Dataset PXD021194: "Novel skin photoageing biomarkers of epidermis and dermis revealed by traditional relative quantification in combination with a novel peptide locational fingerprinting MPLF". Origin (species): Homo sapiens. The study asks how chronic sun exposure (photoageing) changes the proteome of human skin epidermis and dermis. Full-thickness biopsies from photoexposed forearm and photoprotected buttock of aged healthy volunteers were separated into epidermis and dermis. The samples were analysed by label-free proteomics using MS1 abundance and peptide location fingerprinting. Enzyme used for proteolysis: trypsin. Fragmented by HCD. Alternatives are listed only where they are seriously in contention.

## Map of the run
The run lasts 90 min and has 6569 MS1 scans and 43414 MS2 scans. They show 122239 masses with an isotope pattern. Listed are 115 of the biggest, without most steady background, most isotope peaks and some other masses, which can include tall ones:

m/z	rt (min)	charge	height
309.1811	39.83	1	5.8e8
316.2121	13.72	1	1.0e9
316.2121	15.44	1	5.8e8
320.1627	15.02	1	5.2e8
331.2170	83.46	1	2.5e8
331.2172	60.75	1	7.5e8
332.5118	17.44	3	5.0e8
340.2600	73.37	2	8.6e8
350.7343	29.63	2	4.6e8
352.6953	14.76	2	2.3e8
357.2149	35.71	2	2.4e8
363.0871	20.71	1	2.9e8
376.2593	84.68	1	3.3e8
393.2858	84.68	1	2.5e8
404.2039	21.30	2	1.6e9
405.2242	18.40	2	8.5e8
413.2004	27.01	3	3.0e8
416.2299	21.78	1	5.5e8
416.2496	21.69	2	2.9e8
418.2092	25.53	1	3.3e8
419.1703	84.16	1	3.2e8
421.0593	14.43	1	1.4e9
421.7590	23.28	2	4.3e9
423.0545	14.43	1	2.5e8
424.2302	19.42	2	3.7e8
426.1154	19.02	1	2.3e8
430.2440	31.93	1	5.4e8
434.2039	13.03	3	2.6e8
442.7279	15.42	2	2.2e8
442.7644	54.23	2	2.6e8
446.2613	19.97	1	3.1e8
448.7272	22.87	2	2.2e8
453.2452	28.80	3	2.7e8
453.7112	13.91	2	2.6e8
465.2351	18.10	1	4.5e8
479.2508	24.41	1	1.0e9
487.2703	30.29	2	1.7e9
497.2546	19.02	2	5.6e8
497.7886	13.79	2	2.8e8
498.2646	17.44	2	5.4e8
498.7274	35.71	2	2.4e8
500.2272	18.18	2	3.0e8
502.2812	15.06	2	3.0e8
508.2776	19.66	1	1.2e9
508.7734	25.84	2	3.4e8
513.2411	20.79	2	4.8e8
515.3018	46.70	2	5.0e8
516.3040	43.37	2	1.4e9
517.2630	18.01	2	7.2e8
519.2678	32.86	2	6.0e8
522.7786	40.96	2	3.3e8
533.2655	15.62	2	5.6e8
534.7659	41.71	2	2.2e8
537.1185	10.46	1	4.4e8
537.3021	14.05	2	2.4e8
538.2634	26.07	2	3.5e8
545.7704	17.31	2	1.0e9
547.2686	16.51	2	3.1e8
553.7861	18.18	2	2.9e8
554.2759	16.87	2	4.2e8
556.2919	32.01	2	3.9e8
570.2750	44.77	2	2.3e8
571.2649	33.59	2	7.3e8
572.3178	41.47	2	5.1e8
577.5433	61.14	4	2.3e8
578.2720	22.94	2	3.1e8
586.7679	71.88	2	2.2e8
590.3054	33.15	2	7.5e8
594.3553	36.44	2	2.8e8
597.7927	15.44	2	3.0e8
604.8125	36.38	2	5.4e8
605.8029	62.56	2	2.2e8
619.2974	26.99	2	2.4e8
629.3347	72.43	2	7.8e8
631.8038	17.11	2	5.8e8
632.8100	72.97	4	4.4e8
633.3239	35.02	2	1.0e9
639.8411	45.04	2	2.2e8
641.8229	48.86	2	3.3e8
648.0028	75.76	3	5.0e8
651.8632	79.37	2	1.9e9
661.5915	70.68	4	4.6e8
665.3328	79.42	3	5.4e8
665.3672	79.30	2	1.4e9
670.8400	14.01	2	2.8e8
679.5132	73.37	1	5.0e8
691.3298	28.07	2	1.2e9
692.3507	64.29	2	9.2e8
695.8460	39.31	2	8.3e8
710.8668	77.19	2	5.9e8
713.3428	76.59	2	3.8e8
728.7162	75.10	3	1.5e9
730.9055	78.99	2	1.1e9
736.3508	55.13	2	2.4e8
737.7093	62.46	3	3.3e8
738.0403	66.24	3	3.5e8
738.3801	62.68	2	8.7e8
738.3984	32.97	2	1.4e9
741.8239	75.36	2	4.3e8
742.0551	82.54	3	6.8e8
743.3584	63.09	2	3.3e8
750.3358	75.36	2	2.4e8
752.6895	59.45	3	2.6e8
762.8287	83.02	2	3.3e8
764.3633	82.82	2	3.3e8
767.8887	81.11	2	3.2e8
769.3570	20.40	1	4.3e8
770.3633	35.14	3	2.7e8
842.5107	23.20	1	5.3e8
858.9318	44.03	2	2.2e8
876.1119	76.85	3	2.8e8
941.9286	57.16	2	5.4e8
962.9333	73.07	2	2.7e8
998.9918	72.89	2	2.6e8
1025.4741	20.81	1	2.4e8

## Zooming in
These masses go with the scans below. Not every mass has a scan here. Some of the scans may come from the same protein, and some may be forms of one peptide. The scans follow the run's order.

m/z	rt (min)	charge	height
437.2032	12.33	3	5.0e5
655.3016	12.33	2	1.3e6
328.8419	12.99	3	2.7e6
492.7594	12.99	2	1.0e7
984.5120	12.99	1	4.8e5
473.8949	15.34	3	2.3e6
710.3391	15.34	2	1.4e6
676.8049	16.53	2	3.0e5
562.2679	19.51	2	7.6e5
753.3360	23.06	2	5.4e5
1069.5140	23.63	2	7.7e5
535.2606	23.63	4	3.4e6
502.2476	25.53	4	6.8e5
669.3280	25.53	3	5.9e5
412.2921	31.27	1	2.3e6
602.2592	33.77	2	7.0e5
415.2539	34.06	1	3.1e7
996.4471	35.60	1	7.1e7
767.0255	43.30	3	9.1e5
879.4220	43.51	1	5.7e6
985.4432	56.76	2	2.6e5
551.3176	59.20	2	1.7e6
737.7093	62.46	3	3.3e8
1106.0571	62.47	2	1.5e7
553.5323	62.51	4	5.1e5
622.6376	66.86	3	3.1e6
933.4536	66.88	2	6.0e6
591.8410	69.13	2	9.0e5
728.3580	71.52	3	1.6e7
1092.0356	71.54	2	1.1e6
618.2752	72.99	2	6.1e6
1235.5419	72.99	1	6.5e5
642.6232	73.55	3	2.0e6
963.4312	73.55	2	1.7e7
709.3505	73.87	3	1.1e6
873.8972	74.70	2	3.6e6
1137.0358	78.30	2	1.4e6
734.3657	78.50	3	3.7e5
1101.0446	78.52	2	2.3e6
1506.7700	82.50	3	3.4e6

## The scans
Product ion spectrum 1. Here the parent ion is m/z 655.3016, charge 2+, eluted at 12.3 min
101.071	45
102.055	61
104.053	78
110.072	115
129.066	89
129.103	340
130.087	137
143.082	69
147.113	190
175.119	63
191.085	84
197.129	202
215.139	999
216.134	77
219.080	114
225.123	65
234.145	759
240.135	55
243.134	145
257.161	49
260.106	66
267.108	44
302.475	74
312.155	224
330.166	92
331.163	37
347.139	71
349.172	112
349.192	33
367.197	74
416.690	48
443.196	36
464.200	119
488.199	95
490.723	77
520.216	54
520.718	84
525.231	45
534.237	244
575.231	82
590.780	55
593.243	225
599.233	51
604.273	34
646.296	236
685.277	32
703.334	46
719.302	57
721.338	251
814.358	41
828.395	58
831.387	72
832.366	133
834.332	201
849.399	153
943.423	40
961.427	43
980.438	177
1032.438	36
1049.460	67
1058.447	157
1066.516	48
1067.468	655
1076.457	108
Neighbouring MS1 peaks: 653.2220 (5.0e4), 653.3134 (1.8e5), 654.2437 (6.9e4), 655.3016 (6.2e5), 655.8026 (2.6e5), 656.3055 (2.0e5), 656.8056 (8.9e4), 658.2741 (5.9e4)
Ion assignments:
101.071: Imm-Q
102.055: a1
104.053: Imm-M
129.103: y1-H2O
130.087: y1-NH3
147.113: y1
191.085: internal SM-CO
215.139: a2
216.134: y2-H2O
219.080: internal SM
225.123: b2-H2O
234.145: y2
243.134: b2
257.161: internal QK
260.106: internal MQ
312.155: b3-H2O
330.166: b3
331.163: y3-H2O
347.139: internal SMQ
349.172: y3
416.690: y7-NH3^2+
443.196: b4-H2O
464.200: y4
488.199: internal KEDD
490.723: y8^2+
525.231: y9-H2O^2+
534.237: y9^2+
575.231: y5-H2O
590.780: y10^2+
593.243: y5
646.296: prec-H2O^2+
721.338: y6
828.395: b7-H2O
831.387: y7-H2O
832.366: y7-NH3
849.399: y7
943.423: b8-H2O
961.427: b8
980.438: y8
1049.460: y9-H2O
1058.447: b9-H2O
1067.468: y9
1076.457: b9
Ranking: {"EISMQKEDDSK": "near certain"}

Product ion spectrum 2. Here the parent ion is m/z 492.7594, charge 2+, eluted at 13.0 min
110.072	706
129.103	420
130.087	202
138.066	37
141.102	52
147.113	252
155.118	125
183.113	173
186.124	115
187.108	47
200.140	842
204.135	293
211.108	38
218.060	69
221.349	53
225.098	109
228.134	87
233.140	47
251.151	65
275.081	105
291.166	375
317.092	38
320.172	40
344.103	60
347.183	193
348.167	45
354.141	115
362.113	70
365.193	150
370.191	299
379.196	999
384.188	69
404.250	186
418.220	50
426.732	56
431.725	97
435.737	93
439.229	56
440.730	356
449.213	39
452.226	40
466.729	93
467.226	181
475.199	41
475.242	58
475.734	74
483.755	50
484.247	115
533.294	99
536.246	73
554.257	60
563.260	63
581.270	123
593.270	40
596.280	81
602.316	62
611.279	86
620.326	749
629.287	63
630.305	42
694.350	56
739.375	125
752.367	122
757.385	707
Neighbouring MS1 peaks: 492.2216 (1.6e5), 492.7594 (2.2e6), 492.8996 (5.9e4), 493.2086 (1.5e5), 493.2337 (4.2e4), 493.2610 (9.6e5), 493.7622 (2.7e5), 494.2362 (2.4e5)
Ion assignments:
110.072: Imm-H
129.103: y1-H2O
130.087: y1-NH3
147.113: y1
186.124: y2-H2O
187.108: y2-NH3
200.140: a2
204.135: y2
211.108: b2-NH3
225.098: internal HS
228.134: b2
251.151: internal LH
291.166: y3
347.183: b3-H2O
348.167: b3-NH3
354.141: internal HSE
365.193: b3
370.191: y7-H2O^2+
379.196: y7^2+
404.250: y4
426.732: y8-H2O^2+
435.737: y8^2+
452.226: b4
467.226: internal LHSE
483.755: prec-H2O^2+
484.247: prec-NH3^2+
533.294: y5
563.260: b5-H2O
581.270: b5
602.316: y6-H2O
620.326: y6
694.350: b6
739.375: y7-H2O
757.385: y7
Ranking: {"NLHSEISGK": "near certain"}

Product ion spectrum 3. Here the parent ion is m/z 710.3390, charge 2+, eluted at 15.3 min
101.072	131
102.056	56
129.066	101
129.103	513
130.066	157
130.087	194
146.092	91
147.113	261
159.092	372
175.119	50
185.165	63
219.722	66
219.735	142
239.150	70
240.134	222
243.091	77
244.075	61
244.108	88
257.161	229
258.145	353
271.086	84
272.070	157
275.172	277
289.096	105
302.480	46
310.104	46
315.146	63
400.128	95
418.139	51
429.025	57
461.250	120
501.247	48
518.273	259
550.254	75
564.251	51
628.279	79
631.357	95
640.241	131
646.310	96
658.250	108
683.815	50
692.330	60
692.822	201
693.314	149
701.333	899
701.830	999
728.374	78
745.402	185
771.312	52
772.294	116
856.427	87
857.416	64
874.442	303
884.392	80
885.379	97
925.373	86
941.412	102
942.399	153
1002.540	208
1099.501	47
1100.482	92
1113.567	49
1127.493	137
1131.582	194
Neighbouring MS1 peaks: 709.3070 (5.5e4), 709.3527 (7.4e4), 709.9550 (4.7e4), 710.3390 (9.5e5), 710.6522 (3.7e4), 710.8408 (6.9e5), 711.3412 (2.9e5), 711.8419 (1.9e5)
Ion assignments:
101.072: a1
102.056: Imm-E
129.103: y1-H2O
130.087: y1-NH3
147.113: y1
159.092: Imm-W
244.108: internal GW
257.161: y2-H2O
258.145: y2-NH3
271.086: b2-H2O
272.070: b2-NH3
275.172: y2
289.096: b2
315.146: internal WQ
400.128: b3-H2O
418.139: b3
461.250: y3
501.247: y4-NH3
518.273: y4
564.251: b9-H2O^2+
628.279: b10-H2O^2+
631.357: y5
646.310: y10^2+
658.250: b5-NH3
701.333: prec-H2O^2+
701.830: prec-NH3^2+
728.374: y6-NH3
745.402: y6
771.312: b6-H2O
772.294: b6-NH3
856.427: y7-H2O
857.416: y7-NH3
874.442: y7
884.392: b7-H2O
885.379: b7-NH3
941.412: b8-H2O
942.399: b8-NH3
1002.540: y8
1113.567: y9-H2O
1127.493: b9-H2O
1131.582: y9
Ranking: {"QC(+57.02)EKENLGWQK": "near certain"}

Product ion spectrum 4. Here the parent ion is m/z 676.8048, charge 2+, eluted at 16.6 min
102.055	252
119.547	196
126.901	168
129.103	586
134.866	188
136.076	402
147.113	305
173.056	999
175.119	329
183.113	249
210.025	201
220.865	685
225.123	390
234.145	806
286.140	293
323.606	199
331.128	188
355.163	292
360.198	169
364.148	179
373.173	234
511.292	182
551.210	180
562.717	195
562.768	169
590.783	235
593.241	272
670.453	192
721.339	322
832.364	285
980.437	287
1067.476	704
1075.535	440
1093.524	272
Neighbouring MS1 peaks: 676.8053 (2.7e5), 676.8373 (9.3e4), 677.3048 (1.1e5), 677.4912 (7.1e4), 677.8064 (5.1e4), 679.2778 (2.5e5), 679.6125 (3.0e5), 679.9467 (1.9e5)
Compared with scan 1, the neutral mass is about 43.01 Da heavier. Recurring here: that scan's y1, y2, y5, y6, y8, y9 and y10^2+. Moved by the same mass: that scan's b2 to 286.140, b3 to 373.173.
Ion assignments:
102.055: Imm-E
129.103: y1-H2O
147.113: y1
173.056: b1
234.145: y2
286.140: b2
355.163: b3-H2O
373.173: b3
590.783: y10^2+
593.241: y5
721.339: y6
832.364: y7-NH3
980.437: y8
1067.476: y9
Ranking: {"(+43.01)-EISMQKEDDSK": "very likely"}

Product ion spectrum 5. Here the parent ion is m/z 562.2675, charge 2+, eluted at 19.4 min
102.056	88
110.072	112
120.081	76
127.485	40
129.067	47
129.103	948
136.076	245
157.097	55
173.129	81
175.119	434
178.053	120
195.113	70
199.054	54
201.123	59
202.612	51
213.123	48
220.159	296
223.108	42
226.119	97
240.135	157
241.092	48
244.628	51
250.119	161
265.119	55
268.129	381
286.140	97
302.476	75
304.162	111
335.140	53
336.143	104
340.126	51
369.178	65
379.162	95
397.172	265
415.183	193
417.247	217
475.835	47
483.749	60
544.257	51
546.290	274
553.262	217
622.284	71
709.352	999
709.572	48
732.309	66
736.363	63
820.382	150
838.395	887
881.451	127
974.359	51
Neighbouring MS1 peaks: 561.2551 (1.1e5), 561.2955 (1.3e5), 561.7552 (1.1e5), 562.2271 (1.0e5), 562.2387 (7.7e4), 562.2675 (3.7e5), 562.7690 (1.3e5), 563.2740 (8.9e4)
Ion assignments:
102.056: Imm-E
136.076: Imm-Y
175.119: y1
268.129: b2-H2O
286.140: b2
304.162: y2
397.172: b3-H2O
415.183: b3
417.247: y3
483.749: y7^2+
546.290: y4
553.262: prec-H2O^2+
709.352: y5
838.395: y6
Ranking: {"(+27.99)-EKEYEIER": "very likely"}

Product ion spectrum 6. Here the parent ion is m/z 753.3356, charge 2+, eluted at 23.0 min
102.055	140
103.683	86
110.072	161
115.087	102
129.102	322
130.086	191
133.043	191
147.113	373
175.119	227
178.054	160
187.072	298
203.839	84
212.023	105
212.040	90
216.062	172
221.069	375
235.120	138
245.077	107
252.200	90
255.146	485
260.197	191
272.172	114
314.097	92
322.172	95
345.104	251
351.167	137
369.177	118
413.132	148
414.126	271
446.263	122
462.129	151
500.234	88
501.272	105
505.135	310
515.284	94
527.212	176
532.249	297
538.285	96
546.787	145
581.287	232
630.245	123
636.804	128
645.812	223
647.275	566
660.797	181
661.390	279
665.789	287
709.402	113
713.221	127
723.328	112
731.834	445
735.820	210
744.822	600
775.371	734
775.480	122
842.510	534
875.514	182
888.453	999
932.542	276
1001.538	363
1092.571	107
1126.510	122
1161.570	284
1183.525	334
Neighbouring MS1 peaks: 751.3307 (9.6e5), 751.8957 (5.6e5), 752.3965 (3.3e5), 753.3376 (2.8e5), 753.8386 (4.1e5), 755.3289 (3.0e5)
Ion assignments:
102.055: Imm-E
133.043: Imm-C(cam)
175.119: y1
216.062: b2
345.104: b3
501.272: y8^2+
505.135: b4
532.249: y4
581.287: y9^2+
630.245: y5-NH3
636.804: y10-H2O^2+
645.812: y10^2+
647.275: y5
744.822: prec-NH3^2+
775.371: y6
888.453: y7
1001.538: y8
1161.570: y9
Ranking: {"(+43.01)-GDEC(+57.02)ILKDNNER": "likely"}

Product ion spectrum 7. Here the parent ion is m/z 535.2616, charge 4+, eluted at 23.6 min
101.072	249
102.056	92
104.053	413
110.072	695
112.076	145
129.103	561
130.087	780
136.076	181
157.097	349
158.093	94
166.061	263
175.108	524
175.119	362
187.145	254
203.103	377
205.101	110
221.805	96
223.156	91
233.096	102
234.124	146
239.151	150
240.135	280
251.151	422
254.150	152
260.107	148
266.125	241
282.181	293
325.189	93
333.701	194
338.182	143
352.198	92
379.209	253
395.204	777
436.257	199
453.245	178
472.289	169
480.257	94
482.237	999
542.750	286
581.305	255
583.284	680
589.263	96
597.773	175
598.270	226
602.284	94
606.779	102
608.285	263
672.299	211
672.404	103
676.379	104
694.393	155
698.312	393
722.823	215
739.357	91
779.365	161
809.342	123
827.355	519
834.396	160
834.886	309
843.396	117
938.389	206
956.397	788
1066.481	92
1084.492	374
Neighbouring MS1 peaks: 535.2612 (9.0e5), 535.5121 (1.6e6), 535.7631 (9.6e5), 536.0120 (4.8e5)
Ion assignments:
101.072: Imm-Q
102.056: Imm-E
104.053: Imm-M
110.072: Imm-H
136.076: Imm-Y
158.093: y1-NH3
175.108: a2
175.119: y1
203.103: b2
205.101: internal TM-CO
223.156: internal IH-CO
233.096: internal TM
251.151: internal IH
260.107: internal MQ
266.125: internal HQ
338.182: y2
352.198: internal TIH
379.209: internal IHQ
395.204: y3
453.245: b4
480.257: internal TIHQ
482.237: y4
542.750: y9^2+
581.305: b5
583.284: y5
597.773: y10-H2O^2+
598.270: y10-NH3^2+
606.779: y10^2+
608.285: y15^3+
672.299: y11^2+
676.379: b6-H2O
694.393: b6
698.312: y6
722.823: y12^2+
779.365: y13^2+
809.342: y7-H2O
827.355: y7
834.396: y14-H2O^2+
834.886: y14-NH3^2+
843.396: y14^2+
938.389: y8-H2O
956.397: y8
1066.481: y9-H2O
1084.492: y9
Ranking: {"TTIHQLTMQKEEDTSGYR": "near certain"}

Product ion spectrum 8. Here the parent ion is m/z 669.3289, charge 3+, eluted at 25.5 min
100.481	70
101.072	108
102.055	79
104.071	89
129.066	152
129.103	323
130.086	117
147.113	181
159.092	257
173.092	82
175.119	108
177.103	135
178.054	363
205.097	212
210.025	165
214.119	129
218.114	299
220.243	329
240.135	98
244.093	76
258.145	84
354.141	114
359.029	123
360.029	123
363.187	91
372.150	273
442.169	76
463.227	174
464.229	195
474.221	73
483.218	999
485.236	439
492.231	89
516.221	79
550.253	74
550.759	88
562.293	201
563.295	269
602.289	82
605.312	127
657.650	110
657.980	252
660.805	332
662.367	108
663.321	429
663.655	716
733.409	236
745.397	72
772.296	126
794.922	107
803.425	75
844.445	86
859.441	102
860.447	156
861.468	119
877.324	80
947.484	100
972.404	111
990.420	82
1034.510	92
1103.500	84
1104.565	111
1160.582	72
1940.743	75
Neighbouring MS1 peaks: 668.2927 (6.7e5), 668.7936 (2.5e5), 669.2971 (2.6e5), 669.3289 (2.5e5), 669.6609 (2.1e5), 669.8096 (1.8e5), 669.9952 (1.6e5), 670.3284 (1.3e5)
Compared with scan 3, this peptide measures about 586.30 Da heavier. Shared peaks include scan 3's y1. Moved by the same mass: scan 3's y2 to 861.468 (y7 here), y4 to 1104.565 (y9 here).
Ion assignments:
101.072: a1
102.055: Imm-E
129.103: y1-H2O
130.086: y1-NH3
147.113: y1
159.092: Imm-W
173.092: y3-H2O^2+
258.145: y2-H2O
363.187: y3
474.221: y4-H2O
492.231: y4
605.312: y5
663.321: prec-H2O^3+
663.655: prec-NH3^3+
733.409: y6
772.296: b6-NH3
794.922: y13^2+
844.445: y7-NH3
859.441: y14^2+
861.468: y7
1104.565: y9
Ranking: {"QC(+57.02)EKENLGWQKLESEK": "near certain"}

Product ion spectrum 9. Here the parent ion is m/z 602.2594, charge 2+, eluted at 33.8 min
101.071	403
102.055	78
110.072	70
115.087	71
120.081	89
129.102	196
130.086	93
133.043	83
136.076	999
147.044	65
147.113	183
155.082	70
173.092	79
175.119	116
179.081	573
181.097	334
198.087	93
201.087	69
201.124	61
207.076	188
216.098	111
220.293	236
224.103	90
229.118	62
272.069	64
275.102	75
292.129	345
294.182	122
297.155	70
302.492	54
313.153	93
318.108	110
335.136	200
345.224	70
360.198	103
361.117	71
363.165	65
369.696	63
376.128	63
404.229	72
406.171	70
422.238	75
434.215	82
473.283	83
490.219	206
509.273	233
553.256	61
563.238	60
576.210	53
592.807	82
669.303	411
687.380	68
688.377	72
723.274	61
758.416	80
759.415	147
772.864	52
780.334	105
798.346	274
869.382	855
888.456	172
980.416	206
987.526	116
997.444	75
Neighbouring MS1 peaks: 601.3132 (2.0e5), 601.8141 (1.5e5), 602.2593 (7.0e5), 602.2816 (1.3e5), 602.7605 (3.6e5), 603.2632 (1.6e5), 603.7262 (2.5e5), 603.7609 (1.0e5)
Ion assignments:
101.071: Imm-Q
102.055: Imm-E
120.081: Imm-F
129.102: y1-H2O
130.086: y1-NH3
133.043: Imm-C(cam)
136.076: Imm-Y
147.113: y1
173.092: internal AE-CO
179.081: a1
198.087: internal SQ-H2O
201.087: internal AE
207.076: b1
216.098: internal SQ
294.182: y2
318.108: b2-NH3
335.136: b2
361.117: internal AEC(+57.02)
363.165: internal SQF
376.128: internal C(+57.02)SQ
404.229: y3-H2O
406.171: b3
422.238: y3
490.219: y8-H2O^2+
509.273: y4
669.303: y5
780.334: y6-H2O
798.346: y6
869.382: y7
980.416: y8-NH3
997.444: y8
Ranking: {"(+43.01)-YQAEC(+57.02)SQFK": "very likely"}

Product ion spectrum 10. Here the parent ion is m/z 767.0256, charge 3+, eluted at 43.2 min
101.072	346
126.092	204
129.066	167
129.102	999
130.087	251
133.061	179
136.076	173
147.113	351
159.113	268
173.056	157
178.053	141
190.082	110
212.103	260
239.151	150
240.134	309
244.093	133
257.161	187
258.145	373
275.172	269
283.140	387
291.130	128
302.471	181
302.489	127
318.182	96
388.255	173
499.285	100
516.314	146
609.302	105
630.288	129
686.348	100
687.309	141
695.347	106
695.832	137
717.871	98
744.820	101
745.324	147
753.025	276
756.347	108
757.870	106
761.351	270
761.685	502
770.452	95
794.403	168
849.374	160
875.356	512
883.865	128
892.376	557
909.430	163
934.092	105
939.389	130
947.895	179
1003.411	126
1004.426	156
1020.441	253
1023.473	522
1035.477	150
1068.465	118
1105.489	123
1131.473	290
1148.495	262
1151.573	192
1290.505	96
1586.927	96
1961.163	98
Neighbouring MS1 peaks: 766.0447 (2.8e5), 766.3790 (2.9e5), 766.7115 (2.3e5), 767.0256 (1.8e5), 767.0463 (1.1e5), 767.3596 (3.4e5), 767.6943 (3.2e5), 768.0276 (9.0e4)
Ion assignments:
101.072: Imm-Q
129.102: y1-H2O
130.087: y1-NH3
136.076: Imm-Y
147.113: y1
212.103: b2-H2O
244.093: internal DQ
257.161: y2-H2O
258.145: y2-NH3
275.172: y2
388.255: y3
499.285: y4-NH3
516.314: y4
630.288: b5
687.309: b11-NH3^2+
695.347: y11-H2O^2+
744.820: b12-NH3^2+
745.324: b12-NH3^2+ iso1
761.351: prec-NH3^3+
761.685: prec-NH3^3+ iso1
794.403: y6
875.356: b7-NH3
883.865: b14-NH3^2+
892.376: b7
909.430: y7
947.895: b15-NH3^2+
1003.411: b8-NH3
1004.426: b16-NH3^2+
1020.441: b8
1023.473: y8
1035.477: y16^2+
1068.465: b17-NH3^2+
1131.473: b9-NH3
1148.495: b9
1151.573: y9
Ranking: {"(+43.01)-SVEDRFDQQKNDYDQLQK": "very likely"}

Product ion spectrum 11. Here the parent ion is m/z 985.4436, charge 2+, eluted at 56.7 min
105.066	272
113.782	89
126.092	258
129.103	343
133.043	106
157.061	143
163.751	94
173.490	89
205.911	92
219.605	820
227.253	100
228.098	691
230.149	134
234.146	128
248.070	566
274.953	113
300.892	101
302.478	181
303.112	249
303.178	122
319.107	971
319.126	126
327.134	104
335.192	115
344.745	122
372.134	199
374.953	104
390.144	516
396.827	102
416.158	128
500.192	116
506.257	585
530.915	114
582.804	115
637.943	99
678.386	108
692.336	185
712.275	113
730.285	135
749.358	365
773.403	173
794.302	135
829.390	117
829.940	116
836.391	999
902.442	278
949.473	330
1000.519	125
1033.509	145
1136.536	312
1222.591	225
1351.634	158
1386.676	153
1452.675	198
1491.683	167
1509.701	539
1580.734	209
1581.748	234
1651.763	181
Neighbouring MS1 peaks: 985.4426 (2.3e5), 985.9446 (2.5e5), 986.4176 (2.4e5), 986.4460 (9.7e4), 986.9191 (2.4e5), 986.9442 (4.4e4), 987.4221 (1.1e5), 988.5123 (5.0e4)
Ion assignments:
133.043: Imm-C(cam)
230.149: internal TK
234.146: y2
248.070: b2
303.112: internal C(+57.02)AA
319.107: b3
335.192: y3
372.134: b4-H2O
390.144: b4
500.192: b6-H2O
506.257: y5
692.336: y6
730.285: b8-H2O
749.358: y7
836.391: y8
949.473: y9
1222.591: y11
1351.634: y12
1452.675: y13
1491.683: y14-H2O
1509.701: y14
1580.734: y15
1581.748: y15 iso1
1651.763: y16
Ranking: {"SC(+57.02)AAAGTEC(+57.02)LISGWGNTKS": "near certain"}

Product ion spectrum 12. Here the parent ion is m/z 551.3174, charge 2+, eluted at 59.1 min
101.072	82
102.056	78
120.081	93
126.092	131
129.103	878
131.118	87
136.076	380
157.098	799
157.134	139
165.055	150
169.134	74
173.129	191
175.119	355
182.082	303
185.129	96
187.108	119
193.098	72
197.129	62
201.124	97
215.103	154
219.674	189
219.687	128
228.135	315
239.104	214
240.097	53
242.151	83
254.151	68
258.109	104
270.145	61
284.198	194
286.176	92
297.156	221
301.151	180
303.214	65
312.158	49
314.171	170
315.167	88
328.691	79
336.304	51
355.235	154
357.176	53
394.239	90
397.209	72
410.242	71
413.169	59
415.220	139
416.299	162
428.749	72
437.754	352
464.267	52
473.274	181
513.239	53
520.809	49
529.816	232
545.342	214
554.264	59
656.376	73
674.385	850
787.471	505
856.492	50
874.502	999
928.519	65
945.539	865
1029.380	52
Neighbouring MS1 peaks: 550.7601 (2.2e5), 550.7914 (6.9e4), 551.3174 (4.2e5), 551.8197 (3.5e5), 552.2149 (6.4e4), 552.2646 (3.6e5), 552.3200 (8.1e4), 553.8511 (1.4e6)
Ion assignments:
102.056: Imm-E
129.103: a1
157.098: b1
173.129: internal SL-CO
175.119: y1
201.124: internal SL
228.135: b2
297.156: b3-H2O
303.214: y2
315.167: b3
328.691: y5-H2O^2+
394.239: y6^2+
410.242: b4-H2O
416.299: y3
428.749: y7-H2O^2+
437.754: y7^2+
464.267: b8^2+
473.274: y8^2+
545.342: y4
656.376: y5-H2O
674.385: y5
787.471: y6
856.492: y7-H2O
874.502: y7
928.519: y8-NH3
945.539: y8
Ranking: {"(+43.01)-LASLEELKR": "very likely"}

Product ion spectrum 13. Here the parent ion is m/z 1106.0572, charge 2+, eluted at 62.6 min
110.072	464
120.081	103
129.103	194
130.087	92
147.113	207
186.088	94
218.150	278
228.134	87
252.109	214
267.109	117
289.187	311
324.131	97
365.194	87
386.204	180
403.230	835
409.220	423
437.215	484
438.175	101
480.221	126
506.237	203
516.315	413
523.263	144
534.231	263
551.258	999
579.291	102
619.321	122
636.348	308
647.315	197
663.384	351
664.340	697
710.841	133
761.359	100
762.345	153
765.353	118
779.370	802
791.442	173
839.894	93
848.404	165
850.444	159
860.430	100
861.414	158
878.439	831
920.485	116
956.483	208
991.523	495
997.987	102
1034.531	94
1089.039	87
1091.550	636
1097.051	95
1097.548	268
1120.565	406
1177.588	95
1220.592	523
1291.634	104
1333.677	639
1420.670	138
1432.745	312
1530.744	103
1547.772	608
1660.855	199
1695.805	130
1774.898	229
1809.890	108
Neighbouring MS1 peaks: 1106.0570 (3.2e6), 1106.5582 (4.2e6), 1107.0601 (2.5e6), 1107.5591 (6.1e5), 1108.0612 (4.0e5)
Ion assignments:
110.072: Imm-H
120.081: Imm-F
129.103: y1-H2O
130.087: y1-NH3
147.113: y1
186.088: internal NA
218.150: y2
228.134: internal NI
252.109: internal HN
267.109: internal EH
289.187: y3
324.131: internal GEH
365.194: internal HNI
386.204: y4-NH3
403.230: y4
409.220: a4
437.215: b4
438.175: internal GEHN
480.221: internal HNID
516.315: y5
523.263: a5
534.231: b5-NH3
551.258: b5
636.348: a6
647.315: b6-NH3
663.384: y6
664.340: b6
710.841: b13^2+
761.359: b7-H2O
762.345: b7-NH3
779.370: b7
791.442: y7
839.894: b15-NH3^2+
848.404: b15^2+
850.444: a8
860.430: b8-H2O
861.414: b8-NH3
878.439: b8
920.485: y8
956.483: y17^2+
991.523: b9
1034.531: y9
1091.550: y10
1097.051: prec-H2O^2+
1097.548: prec-NH3^2+
1120.565: b10
1177.588: b11
1220.592: y11
1291.634: b12
1333.677: y12
1420.670: b13
1432.745: y13
1547.772: y14
1660.855: y15
1695.805: b15
1774.898: y16
Ranking: {"LGEHNIDVLEGNEQFINAAK": "near certain"}

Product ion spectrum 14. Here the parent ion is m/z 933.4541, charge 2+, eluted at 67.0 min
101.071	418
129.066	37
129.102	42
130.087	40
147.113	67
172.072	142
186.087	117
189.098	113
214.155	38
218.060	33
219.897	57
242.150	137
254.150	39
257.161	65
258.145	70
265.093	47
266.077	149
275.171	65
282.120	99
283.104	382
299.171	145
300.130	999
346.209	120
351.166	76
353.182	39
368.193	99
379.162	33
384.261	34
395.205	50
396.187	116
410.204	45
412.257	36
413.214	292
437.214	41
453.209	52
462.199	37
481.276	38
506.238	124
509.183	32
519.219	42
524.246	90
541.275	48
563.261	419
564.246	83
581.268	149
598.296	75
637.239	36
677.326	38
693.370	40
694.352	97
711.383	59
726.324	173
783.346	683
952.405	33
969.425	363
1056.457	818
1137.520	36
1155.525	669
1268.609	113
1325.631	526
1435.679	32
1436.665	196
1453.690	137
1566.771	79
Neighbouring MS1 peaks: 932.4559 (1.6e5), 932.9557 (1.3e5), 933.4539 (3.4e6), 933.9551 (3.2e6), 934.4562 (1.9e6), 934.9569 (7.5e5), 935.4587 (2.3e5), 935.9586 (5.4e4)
Ion assignments:
101.071: Imm-Q
129.102: y1-H2O
130.087: y1-NH3
147.113: y1
172.072: b2
186.087: internal GQ
214.155: internal QL-CO
218.060: internal GC(+57.02)
242.150: internal QL
257.161: y2-H2O
258.145: y2-NH3
275.171: y2
282.120: b3-H2O
283.104: b3-NH3
299.171: internal GQL
300.130: b3
346.209: y3
395.205: b4-H2O
396.187: b4-NH3
412.257: internal LQGI
413.214: b4
506.238: y4
524.246: b5-NH3
541.275: b5
563.261: y5
581.268: b6-NH3
598.296: b6
693.370: b7-H2O
694.352: b7-NH3
711.383: b7
726.324: y6
783.346: y7
952.405: y8-NH3
969.425: y8
1056.457: y9
1137.520: y10-H2O
1155.525: y10
1268.609: y11
1325.631: y12
1435.679: y13-H2O
1436.665: y13-NH3
1453.690: y13
1566.771: y14
Ranking: {"NGQLQGIVSWGYGC(+57.02)AQK": "near certain"}

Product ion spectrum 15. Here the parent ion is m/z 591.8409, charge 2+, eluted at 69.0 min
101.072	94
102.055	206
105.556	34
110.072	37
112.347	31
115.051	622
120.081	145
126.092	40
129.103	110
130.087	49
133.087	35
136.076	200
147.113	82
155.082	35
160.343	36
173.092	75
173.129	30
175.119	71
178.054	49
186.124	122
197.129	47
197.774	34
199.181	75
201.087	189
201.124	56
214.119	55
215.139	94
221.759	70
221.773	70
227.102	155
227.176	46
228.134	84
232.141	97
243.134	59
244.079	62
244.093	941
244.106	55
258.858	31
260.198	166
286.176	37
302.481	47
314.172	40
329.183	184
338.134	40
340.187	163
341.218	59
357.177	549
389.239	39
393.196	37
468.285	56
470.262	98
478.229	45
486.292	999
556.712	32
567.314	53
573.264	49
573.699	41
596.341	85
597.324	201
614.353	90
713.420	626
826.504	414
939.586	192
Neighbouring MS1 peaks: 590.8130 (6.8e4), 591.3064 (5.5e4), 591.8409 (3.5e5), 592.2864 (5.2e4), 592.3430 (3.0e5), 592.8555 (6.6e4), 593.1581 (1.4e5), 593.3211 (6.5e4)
Ion assignments:
101.072: Imm-Q
102.055: Imm-E
115.051: b1
129.103: y1-H2O
130.087: y1-NH3
147.113: y1
199.181: internal LI-CO
215.139: internal EL-CO
227.102: internal PE
227.176: internal LI
228.134: internal VQ
243.134: internal EL
244.093: b2
260.198: y2
329.183: a3
340.187: internal PEL
341.218: internal IVQ
357.177: b3
389.239: y3
468.285: y4-H2O
470.262: b4
486.292: y4
596.341: y5-H2O
597.324: y5-NH3
614.353: y5
713.420: y6
826.504: y7
939.586: y8
Ranking: {"(+43.01)-AELIVQPELK": "very likely"}

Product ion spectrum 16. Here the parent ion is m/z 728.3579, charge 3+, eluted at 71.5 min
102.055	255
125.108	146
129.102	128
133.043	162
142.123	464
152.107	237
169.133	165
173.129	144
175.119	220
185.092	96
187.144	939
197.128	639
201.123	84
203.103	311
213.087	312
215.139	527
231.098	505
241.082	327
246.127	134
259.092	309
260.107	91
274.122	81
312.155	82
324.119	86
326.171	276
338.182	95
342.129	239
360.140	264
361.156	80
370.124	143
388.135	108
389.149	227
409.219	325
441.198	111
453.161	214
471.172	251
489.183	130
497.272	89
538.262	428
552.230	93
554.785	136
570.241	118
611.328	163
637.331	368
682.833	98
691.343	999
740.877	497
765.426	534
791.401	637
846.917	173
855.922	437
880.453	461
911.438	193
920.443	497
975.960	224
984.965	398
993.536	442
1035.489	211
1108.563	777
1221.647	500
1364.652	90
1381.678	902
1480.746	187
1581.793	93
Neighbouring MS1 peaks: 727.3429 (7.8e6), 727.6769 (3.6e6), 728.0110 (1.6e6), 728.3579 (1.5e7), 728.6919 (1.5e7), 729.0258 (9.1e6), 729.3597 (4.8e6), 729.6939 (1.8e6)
Ion assignments:
102.055: Imm-E
133.043: Imm-C(cam)
173.129: internal TV-CO
175.119: y1
187.144: a2
197.128: b2-H2O
201.123: internal TV
203.103: internal TE-CO
213.087: internal TE-H2O
215.139: b2
231.098: internal TE
241.082: internal EE-H2O
246.127: internal C(+57.02)L-CO
259.092: internal EE
260.107: internal VC(+57.02)
274.122: internal C(+57.02)L
326.171: b3-H2O
338.182: y2
342.129: internal TEE-H2O
360.140: internal TEE
361.156: internal TVC(+57.02)
370.124: internal EEE-H2O
388.135: internal EEE
389.149: internal C(+57.02)LD
409.219: y3
489.183: internal TEEE
497.272: y8^2+
538.262: y4
554.785: y9^2+
611.328: y10^2+
637.331: y5
682.833: y11-NH3^2+
691.343: y11^2+
740.877: y12^2+
765.426: y6
791.401: y13^2+
846.917: y14-H2O^2+
855.922: y14^2+
880.453: y7
911.438: y15-H2O^2+
920.443: y15^2+
975.960: y16-H2O^2+
984.965: y16^2+
993.536: y8
1035.489: y17^2+
1108.563: y9
1221.647: y10
1364.652: y11-NH3
1381.678: y11
1480.746: y12
1581.793: y13
Ranking: {"LTEEETVC(+57.02)LDLDKVEAYR": "near certain"}

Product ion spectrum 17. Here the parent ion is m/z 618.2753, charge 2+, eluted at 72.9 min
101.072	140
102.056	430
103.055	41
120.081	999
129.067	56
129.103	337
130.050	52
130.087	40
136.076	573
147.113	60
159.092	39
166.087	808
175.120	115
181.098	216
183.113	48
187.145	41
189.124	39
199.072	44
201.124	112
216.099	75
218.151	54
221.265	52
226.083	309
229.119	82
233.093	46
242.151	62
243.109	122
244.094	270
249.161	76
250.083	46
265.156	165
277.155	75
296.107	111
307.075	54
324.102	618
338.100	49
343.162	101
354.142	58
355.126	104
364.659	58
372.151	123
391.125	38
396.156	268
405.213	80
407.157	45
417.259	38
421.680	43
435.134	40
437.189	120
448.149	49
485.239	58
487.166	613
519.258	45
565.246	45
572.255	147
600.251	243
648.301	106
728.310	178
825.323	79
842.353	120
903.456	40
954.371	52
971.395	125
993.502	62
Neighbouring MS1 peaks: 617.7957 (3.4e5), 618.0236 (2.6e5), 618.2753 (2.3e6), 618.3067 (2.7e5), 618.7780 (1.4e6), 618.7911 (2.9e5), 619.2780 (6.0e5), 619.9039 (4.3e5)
Ion assignments:
101.072: Imm-Q
102.056: Imm-E
120.081: Imm-F
136.076: Imm-Y
166.087: y1
201.124: internal EV-CO
216.099: internal NE-CO
226.083: internal NE-H2O
229.119: internal EV
242.151: internal LQ
243.109: internal QN
244.094: internal NE
249.161: internal YL-CO
265.156: y2
277.155: internal YL
296.107: a2
324.102: b2
343.162: internal NEV
354.142: internal QNE-H2O
372.151: internal QNE
405.213: internal YLQ
437.189: internal C(+57.02)YL
485.239: internal LQNE
487.166: b3
519.258: internal YLQN
565.246: internal C(+57.02)YLQ
572.255: a4
600.251: b4
728.310: b5
825.323: b6-NH3
842.353: b6
954.371: b7-NH3
971.395: b7
Ranking: {"YC(+57.02)YLQNEVF": "near certain"}

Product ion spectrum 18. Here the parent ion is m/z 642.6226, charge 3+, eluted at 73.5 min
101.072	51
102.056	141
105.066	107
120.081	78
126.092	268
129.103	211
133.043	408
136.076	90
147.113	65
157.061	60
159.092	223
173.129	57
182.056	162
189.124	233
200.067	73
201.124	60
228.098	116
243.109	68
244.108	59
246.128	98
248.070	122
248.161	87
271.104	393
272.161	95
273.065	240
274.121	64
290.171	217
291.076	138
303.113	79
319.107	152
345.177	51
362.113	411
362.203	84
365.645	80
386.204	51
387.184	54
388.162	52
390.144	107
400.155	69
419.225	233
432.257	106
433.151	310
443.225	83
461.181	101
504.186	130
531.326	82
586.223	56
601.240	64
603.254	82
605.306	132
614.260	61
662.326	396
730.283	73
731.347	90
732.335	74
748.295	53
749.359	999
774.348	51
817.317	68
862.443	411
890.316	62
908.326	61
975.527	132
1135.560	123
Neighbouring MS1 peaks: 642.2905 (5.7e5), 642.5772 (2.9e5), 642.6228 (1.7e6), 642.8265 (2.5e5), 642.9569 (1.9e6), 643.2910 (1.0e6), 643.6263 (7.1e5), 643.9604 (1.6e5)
Ion assignments:
102.056: Imm-E
129.103: y1-H2O
133.043: Imm-C(cam)
147.113: y1
159.092: Imm-W
173.129: internal IS-CO
201.124: internal IS
244.108: internal GW
246.128: internal C(+57.02)L-CO
248.161: y2
273.065: b2-H2O
274.121: internal C(+57.02)L
291.076: b2
303.113: internal C(+57.02)AA
345.177: y3-NH3
362.113: b3
362.203: y3
388.162: internal SGWG
419.225: y4
433.151: b4
504.186: b5
605.306: y5
662.326: y6
731.347: y7-H2O
732.335: y7-NH3
749.359: y7
862.443: y8
975.527: y9
1135.560: y10
Ranking: {"(+43.01)-SC(+57.02)AAAGTEC(+57.02)LISGWGNTK": "very likely"}

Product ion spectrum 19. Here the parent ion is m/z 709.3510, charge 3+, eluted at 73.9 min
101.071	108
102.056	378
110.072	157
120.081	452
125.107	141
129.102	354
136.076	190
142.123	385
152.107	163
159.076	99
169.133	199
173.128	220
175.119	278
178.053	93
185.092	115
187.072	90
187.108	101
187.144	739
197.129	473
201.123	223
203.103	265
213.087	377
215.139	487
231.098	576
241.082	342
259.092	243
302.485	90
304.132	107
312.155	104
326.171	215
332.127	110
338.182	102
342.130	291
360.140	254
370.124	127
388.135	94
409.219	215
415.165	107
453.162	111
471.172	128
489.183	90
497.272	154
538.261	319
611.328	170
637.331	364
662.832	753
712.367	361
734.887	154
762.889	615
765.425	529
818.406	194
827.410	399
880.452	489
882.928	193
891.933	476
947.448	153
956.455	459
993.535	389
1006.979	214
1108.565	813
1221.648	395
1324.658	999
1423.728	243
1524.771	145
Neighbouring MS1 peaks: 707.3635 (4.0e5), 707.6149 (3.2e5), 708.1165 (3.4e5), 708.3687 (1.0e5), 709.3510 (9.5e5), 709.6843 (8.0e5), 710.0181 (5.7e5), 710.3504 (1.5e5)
Against scan 16, this peptide measures about 57.02 Da lighter. The peaks in common include that scan's y5, y6, y7, y8, y8^2+, y9, y10 and y10^2+. Shifted by that mass, divided by the ion's charge: that scan's y11 to 1324.658, y11^2+ to 662.832, y12 to 1423.728, y12^2+ to 712.367, y13 to 1524.771.
Ion assignments:
102.056: Imm-E
136.076: Imm-Y
173.128: internal TV-CO
175.119: y1
187.144: a2
197.129: b2-H2O
201.123: internal TV
203.103: internal TE-CO
213.087: internal TE-H2O
215.139: b2
231.098: internal TE
241.082: internal EE-H2O
259.092: internal EE
304.132: internal TVC
326.171: b3-H2O
332.127: internal CLD
338.182: y2
342.130: internal TEE-H2O
360.140: internal TEE
370.124: internal EEE-H2O
388.135: internal EEE
409.219: y3
489.183: internal TEEE
497.272: y8^2+
538.261: y4
611.328: y10^2+
637.331: y5
662.832: y11^2+
712.367: y12^2+
762.889: y13^2+
765.425: y6
818.406: y14-H2O^2+
827.410: y14^2+
880.452: y7
882.928: y15-H2O^2+
891.933: y15^2+
947.448: y16-H2O^2+
956.455: y16^2+
993.535: y8
1006.979: y17^2+
1108.565: y9
1221.648: y10
1324.658: y11
1423.728: y12
1524.771: y13
Ranking: {"LTEEETVCLDLDKVEAYR": "near certain"}

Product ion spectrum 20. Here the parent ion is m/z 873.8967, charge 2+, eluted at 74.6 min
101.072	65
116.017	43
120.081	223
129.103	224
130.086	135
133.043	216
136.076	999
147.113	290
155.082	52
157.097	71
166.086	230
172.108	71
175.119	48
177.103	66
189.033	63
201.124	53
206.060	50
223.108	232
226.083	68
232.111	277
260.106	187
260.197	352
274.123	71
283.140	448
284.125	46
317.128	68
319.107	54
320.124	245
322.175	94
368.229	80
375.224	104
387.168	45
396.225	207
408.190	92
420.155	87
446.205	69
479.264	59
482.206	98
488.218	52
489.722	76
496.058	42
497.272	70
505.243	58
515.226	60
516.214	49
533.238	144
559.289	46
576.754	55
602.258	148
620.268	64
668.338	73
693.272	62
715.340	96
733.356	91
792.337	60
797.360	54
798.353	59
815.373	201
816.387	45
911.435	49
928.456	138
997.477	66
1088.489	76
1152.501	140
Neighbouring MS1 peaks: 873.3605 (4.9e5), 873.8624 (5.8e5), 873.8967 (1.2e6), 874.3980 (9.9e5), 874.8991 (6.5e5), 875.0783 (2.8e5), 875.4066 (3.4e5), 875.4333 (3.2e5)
Ion assignments:
101.072: Imm-Q
120.081: Imm-F
133.043: Imm-C(cam)
136.076: Imm-Y
166.086: y1
223.108: y2
283.140: internal PGQ
317.128: internal C(+57.02)VG
319.107: internal GNM(+15.99)
320.124: b3-H2O
322.175: y3
396.225: internal PGQI
420.155: internal TGNM(+15.99)
446.205: internal YPGQ
482.206: y4
497.272: internal PGQIT
602.258: b6-H2O
620.268: b6
715.340: b7-H2O
733.356: b7
816.387: b8-H2O
1152.501: b11
Ranking: {"SSYPGQITGNM(+15.99)IC(+57.02)VGF": "very likely"}

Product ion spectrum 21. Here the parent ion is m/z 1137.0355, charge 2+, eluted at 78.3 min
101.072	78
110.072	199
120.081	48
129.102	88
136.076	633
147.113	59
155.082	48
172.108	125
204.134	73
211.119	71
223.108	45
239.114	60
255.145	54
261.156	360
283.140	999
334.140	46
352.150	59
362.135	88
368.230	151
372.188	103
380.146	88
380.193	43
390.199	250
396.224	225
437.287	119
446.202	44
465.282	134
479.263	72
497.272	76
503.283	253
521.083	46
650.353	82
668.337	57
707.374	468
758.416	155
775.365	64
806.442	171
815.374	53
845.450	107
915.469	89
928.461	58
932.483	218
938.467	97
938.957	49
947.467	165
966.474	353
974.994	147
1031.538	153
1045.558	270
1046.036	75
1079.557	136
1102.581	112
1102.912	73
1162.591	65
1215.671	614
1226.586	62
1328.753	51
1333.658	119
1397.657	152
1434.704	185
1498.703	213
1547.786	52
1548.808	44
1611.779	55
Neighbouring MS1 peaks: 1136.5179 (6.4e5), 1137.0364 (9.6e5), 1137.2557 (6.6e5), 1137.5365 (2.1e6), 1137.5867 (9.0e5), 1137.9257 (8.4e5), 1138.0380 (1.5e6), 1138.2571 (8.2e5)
Ion assignments:
101.072: Imm-Q
120.081: Imm-F
129.102: y1-H2O
136.076: Imm-Y
147.113: y1
155.082: internal PG
204.134: y2
261.156: y3
283.140: internal PGQ
352.150: a3
362.135: b3-H2O
372.188: y4-H2O
380.146: b3
390.199: y4
396.224: internal PGQI
446.202: internal YPGQ
497.272: internal PGQIT
503.283: y5
650.353: y6
707.374: y7
775.365: b7
806.442: y8
915.469: y18-CH4SO^2+
938.467: y18-H2O^2+
938.957: y18-NH3^2+
947.467: y18^2+
966.474: y9
1079.557: y10
1162.591: y11-CH4SO
1226.586: y11
1333.658: y13-CH4SO
1397.657: y13
1434.704: y14-CH4SO
1498.703: y14
1547.786: y15-CH4SO
1611.779: y15
Ranking: {"(+42.01)-SSYPGQITGNM(+15.99)IC(+57.02)VGFLEGGK": "likely"}

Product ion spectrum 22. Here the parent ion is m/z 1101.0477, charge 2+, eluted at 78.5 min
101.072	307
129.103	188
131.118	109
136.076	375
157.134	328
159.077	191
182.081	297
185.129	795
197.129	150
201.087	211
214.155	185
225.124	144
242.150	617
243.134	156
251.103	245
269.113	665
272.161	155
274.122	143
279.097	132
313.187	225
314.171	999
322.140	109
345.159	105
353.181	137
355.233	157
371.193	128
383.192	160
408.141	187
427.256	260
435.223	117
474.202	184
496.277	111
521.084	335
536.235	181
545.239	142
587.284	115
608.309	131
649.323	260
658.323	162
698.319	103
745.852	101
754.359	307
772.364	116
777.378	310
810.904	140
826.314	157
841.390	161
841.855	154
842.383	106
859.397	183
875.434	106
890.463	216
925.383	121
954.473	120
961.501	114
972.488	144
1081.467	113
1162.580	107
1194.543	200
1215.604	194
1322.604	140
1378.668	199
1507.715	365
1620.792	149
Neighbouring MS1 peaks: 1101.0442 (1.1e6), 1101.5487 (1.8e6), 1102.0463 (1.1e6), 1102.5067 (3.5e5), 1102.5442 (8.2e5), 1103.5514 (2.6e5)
Ion assignments:
101.072: Imm-Q
136.076: Imm-Y
157.134: a2
159.077: internal AS
182.081: y1
185.129: b2
201.087: internal AE
214.155: internal LQ-CO
225.124: internal EL-H2O
242.150: internal LQ
243.134: internal EL
251.103: y2-H2O
269.113: y2
272.161: internal LAS
274.122: internal LC(+57.02)
279.097: internal DY
313.187: internal QLA
314.171: b3
322.140: y3-H2O
345.159: internal LC(+57.02)A
353.181: internal ELQ-H2O
355.233: internal LQL
371.193: internal ELQ
408.141: internal DYE
427.256: b4
435.223: y4-H2O
474.202: internal AELC(+57.02)
536.235: internal KDYE
587.284: b5
608.309: b11^2+
658.323: b6
745.852: b13-NH3^2+
754.359: b13^2+
772.364: b7
810.904: b14^2+
841.390: b8-H2O
859.397: b8
954.473: b9-H2O
972.488: b9
1215.604: b11
1378.668: b12
1507.715: b13
1620.792: b14
Ranking: {"IAELC(+57.02)ANSIKDYELQLASY": "near certain"}

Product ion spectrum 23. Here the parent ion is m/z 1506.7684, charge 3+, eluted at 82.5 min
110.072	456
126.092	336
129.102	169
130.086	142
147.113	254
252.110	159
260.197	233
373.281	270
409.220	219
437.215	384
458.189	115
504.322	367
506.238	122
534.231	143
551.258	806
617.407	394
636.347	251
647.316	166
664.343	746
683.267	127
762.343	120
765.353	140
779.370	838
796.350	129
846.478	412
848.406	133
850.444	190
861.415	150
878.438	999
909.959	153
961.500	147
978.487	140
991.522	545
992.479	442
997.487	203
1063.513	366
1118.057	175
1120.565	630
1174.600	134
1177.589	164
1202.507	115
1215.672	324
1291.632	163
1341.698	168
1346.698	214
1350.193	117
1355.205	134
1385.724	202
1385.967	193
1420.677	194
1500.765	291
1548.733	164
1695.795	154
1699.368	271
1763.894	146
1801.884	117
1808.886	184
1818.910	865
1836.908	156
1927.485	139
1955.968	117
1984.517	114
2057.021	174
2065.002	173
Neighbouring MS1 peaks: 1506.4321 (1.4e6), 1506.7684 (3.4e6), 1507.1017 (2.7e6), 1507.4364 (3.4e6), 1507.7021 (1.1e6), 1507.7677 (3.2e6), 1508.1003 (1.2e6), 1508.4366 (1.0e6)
Ion assignments: none made
Ranking: no reliable match

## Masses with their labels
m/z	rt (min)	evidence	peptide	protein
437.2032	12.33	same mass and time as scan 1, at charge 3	EISMQKEDDSK	DSP
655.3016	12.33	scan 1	EISMQKEDDSK	DSP
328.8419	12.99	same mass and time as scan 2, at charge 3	NLHSEISGK	DSP
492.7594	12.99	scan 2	NLHSEISGK	DSP
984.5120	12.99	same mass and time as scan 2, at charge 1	NLHSEISGK	DSP
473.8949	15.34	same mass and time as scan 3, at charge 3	QC(+57.02)EKENLGWQK	DSP
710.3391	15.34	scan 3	QC(+57.02)EKENLGWQK	DSP
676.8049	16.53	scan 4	(+43.01)-EISMQKEDDSK	DSP
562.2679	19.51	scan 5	(+27.99)-EKEYEIER	DSP
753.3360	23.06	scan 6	(+43.01)-GDEC(+57.02)ILKDNNER (uncertain)	DSP, if the peptide is right
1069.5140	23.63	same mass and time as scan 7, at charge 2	TTIHQLTMQKEEDTSGYR	DSP
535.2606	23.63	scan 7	TTIHQLTMQKEEDTSGYR	DSP
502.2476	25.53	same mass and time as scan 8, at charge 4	QC(+57.02)EKENLGWQKLESEK	DSP
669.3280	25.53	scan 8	QC(+57.02)EKENLGWQKLESEK	DSP
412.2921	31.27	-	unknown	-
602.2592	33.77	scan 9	(+43.01)-YQAEC(+57.02)SQFK	DSP
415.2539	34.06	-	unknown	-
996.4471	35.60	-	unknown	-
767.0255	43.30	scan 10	(+43.01)-SVEDRFDQQKNDYDQLQK	DSP
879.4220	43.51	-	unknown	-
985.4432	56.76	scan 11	SC(+57.02)AAAGTEC(+57.02)LISGWGNTKS	Trypsin (P00761) of Sus scrofa, a contaminant
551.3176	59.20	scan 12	(+43.01)-LASLEELKR	DSP
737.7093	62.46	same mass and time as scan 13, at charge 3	LGEHNIDVLEGNEQFINAAK	Trypsin (P00761) of Sus scrofa, a contaminant
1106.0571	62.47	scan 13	LGEHNIDVLEGNEQFINAAK	Trypsin (P00761) of Sus scrofa, a contaminant
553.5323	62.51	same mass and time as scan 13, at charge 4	LGEHNIDVLEGNEQFINAAK	Trypsin (P00761) of Sus scrofa, a contaminant
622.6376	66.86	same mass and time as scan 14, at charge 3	NGQLQGIVSWGYGC(+57.02)AQK	Trypsin (P00761) of Sus scrofa, a contaminant
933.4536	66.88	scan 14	NGQLQGIVSWGYGC(+57.02)AQK	Trypsin (P00761) of Sus scrofa, a contaminant
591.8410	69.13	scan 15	(+43.01)-AELIVQPELK	DSP
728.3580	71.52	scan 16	LTEEETVC(+57.02)LDLDKVEAYR	DSP
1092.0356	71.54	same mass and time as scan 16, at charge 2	LTEEETVC(+57.02)LDLDKVEAYR	DSP
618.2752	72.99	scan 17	YC(+57.02)YLQNEVF	DSP
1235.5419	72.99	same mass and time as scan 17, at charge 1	YC(+57.02)YLQNEVF	DSP
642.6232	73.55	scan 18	(+43.01)-SC(+57.02)AAAGTEC(+57.02)LISGWGNTK	Trypsin (P00761) of Sus scrofa, a contaminant
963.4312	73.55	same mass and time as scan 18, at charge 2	(+43.01)-SC(+57.02)AAAGTEC(+57.02)LISGWGNTK	Trypsin (P00761) of Sus scrofa, a contaminant
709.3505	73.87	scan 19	LTEEETVCLDLDKVEAYR	DSP
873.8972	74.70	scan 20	SSYPGQITGNM(+15.99)IC(+57.02)VGF	Trypsin (P00761) of Sus scrofa, a contaminant
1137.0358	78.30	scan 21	(+42.01)-SSYPGQITGNM(+15.99)IC(+57.02)VGFLEGGK (uncertain)	Trypsin (P00761) of Sus scrofa, a contaminant, if the peptide is right
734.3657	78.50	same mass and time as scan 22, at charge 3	IAELC(+57.02)ANSIKDYELQLASY	DSP
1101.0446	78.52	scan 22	IAELC(+57.02)ANSIKDYELQLASY	DSP
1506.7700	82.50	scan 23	unknown	-

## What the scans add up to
- Scans 1, 2, 3, 4, 5, 7, 8, 9, 10, 12, 15, 16, 17, 19 and 22: 13 peptides of Desmoplakin (DSP, P15924). These scans cover residues 85-94, 739-747, 791-808, 932-940, 950-968, 1065-1073, 1076-1084, 1127-1144, 1147-1162, 1166-1173, 1223-1233 and 1375-1392 of its 2871 residues. Scan 6 may belong here too.
- Scans 11, 13, 14, 18 and 20: 5 peptides of Trypsin (P00761, Sus scrofa), a common contaminant. These scans cover residues 58-77, 116-134, 158-173 and 192-208 of its 231 residues. Scan 21 may belong here too.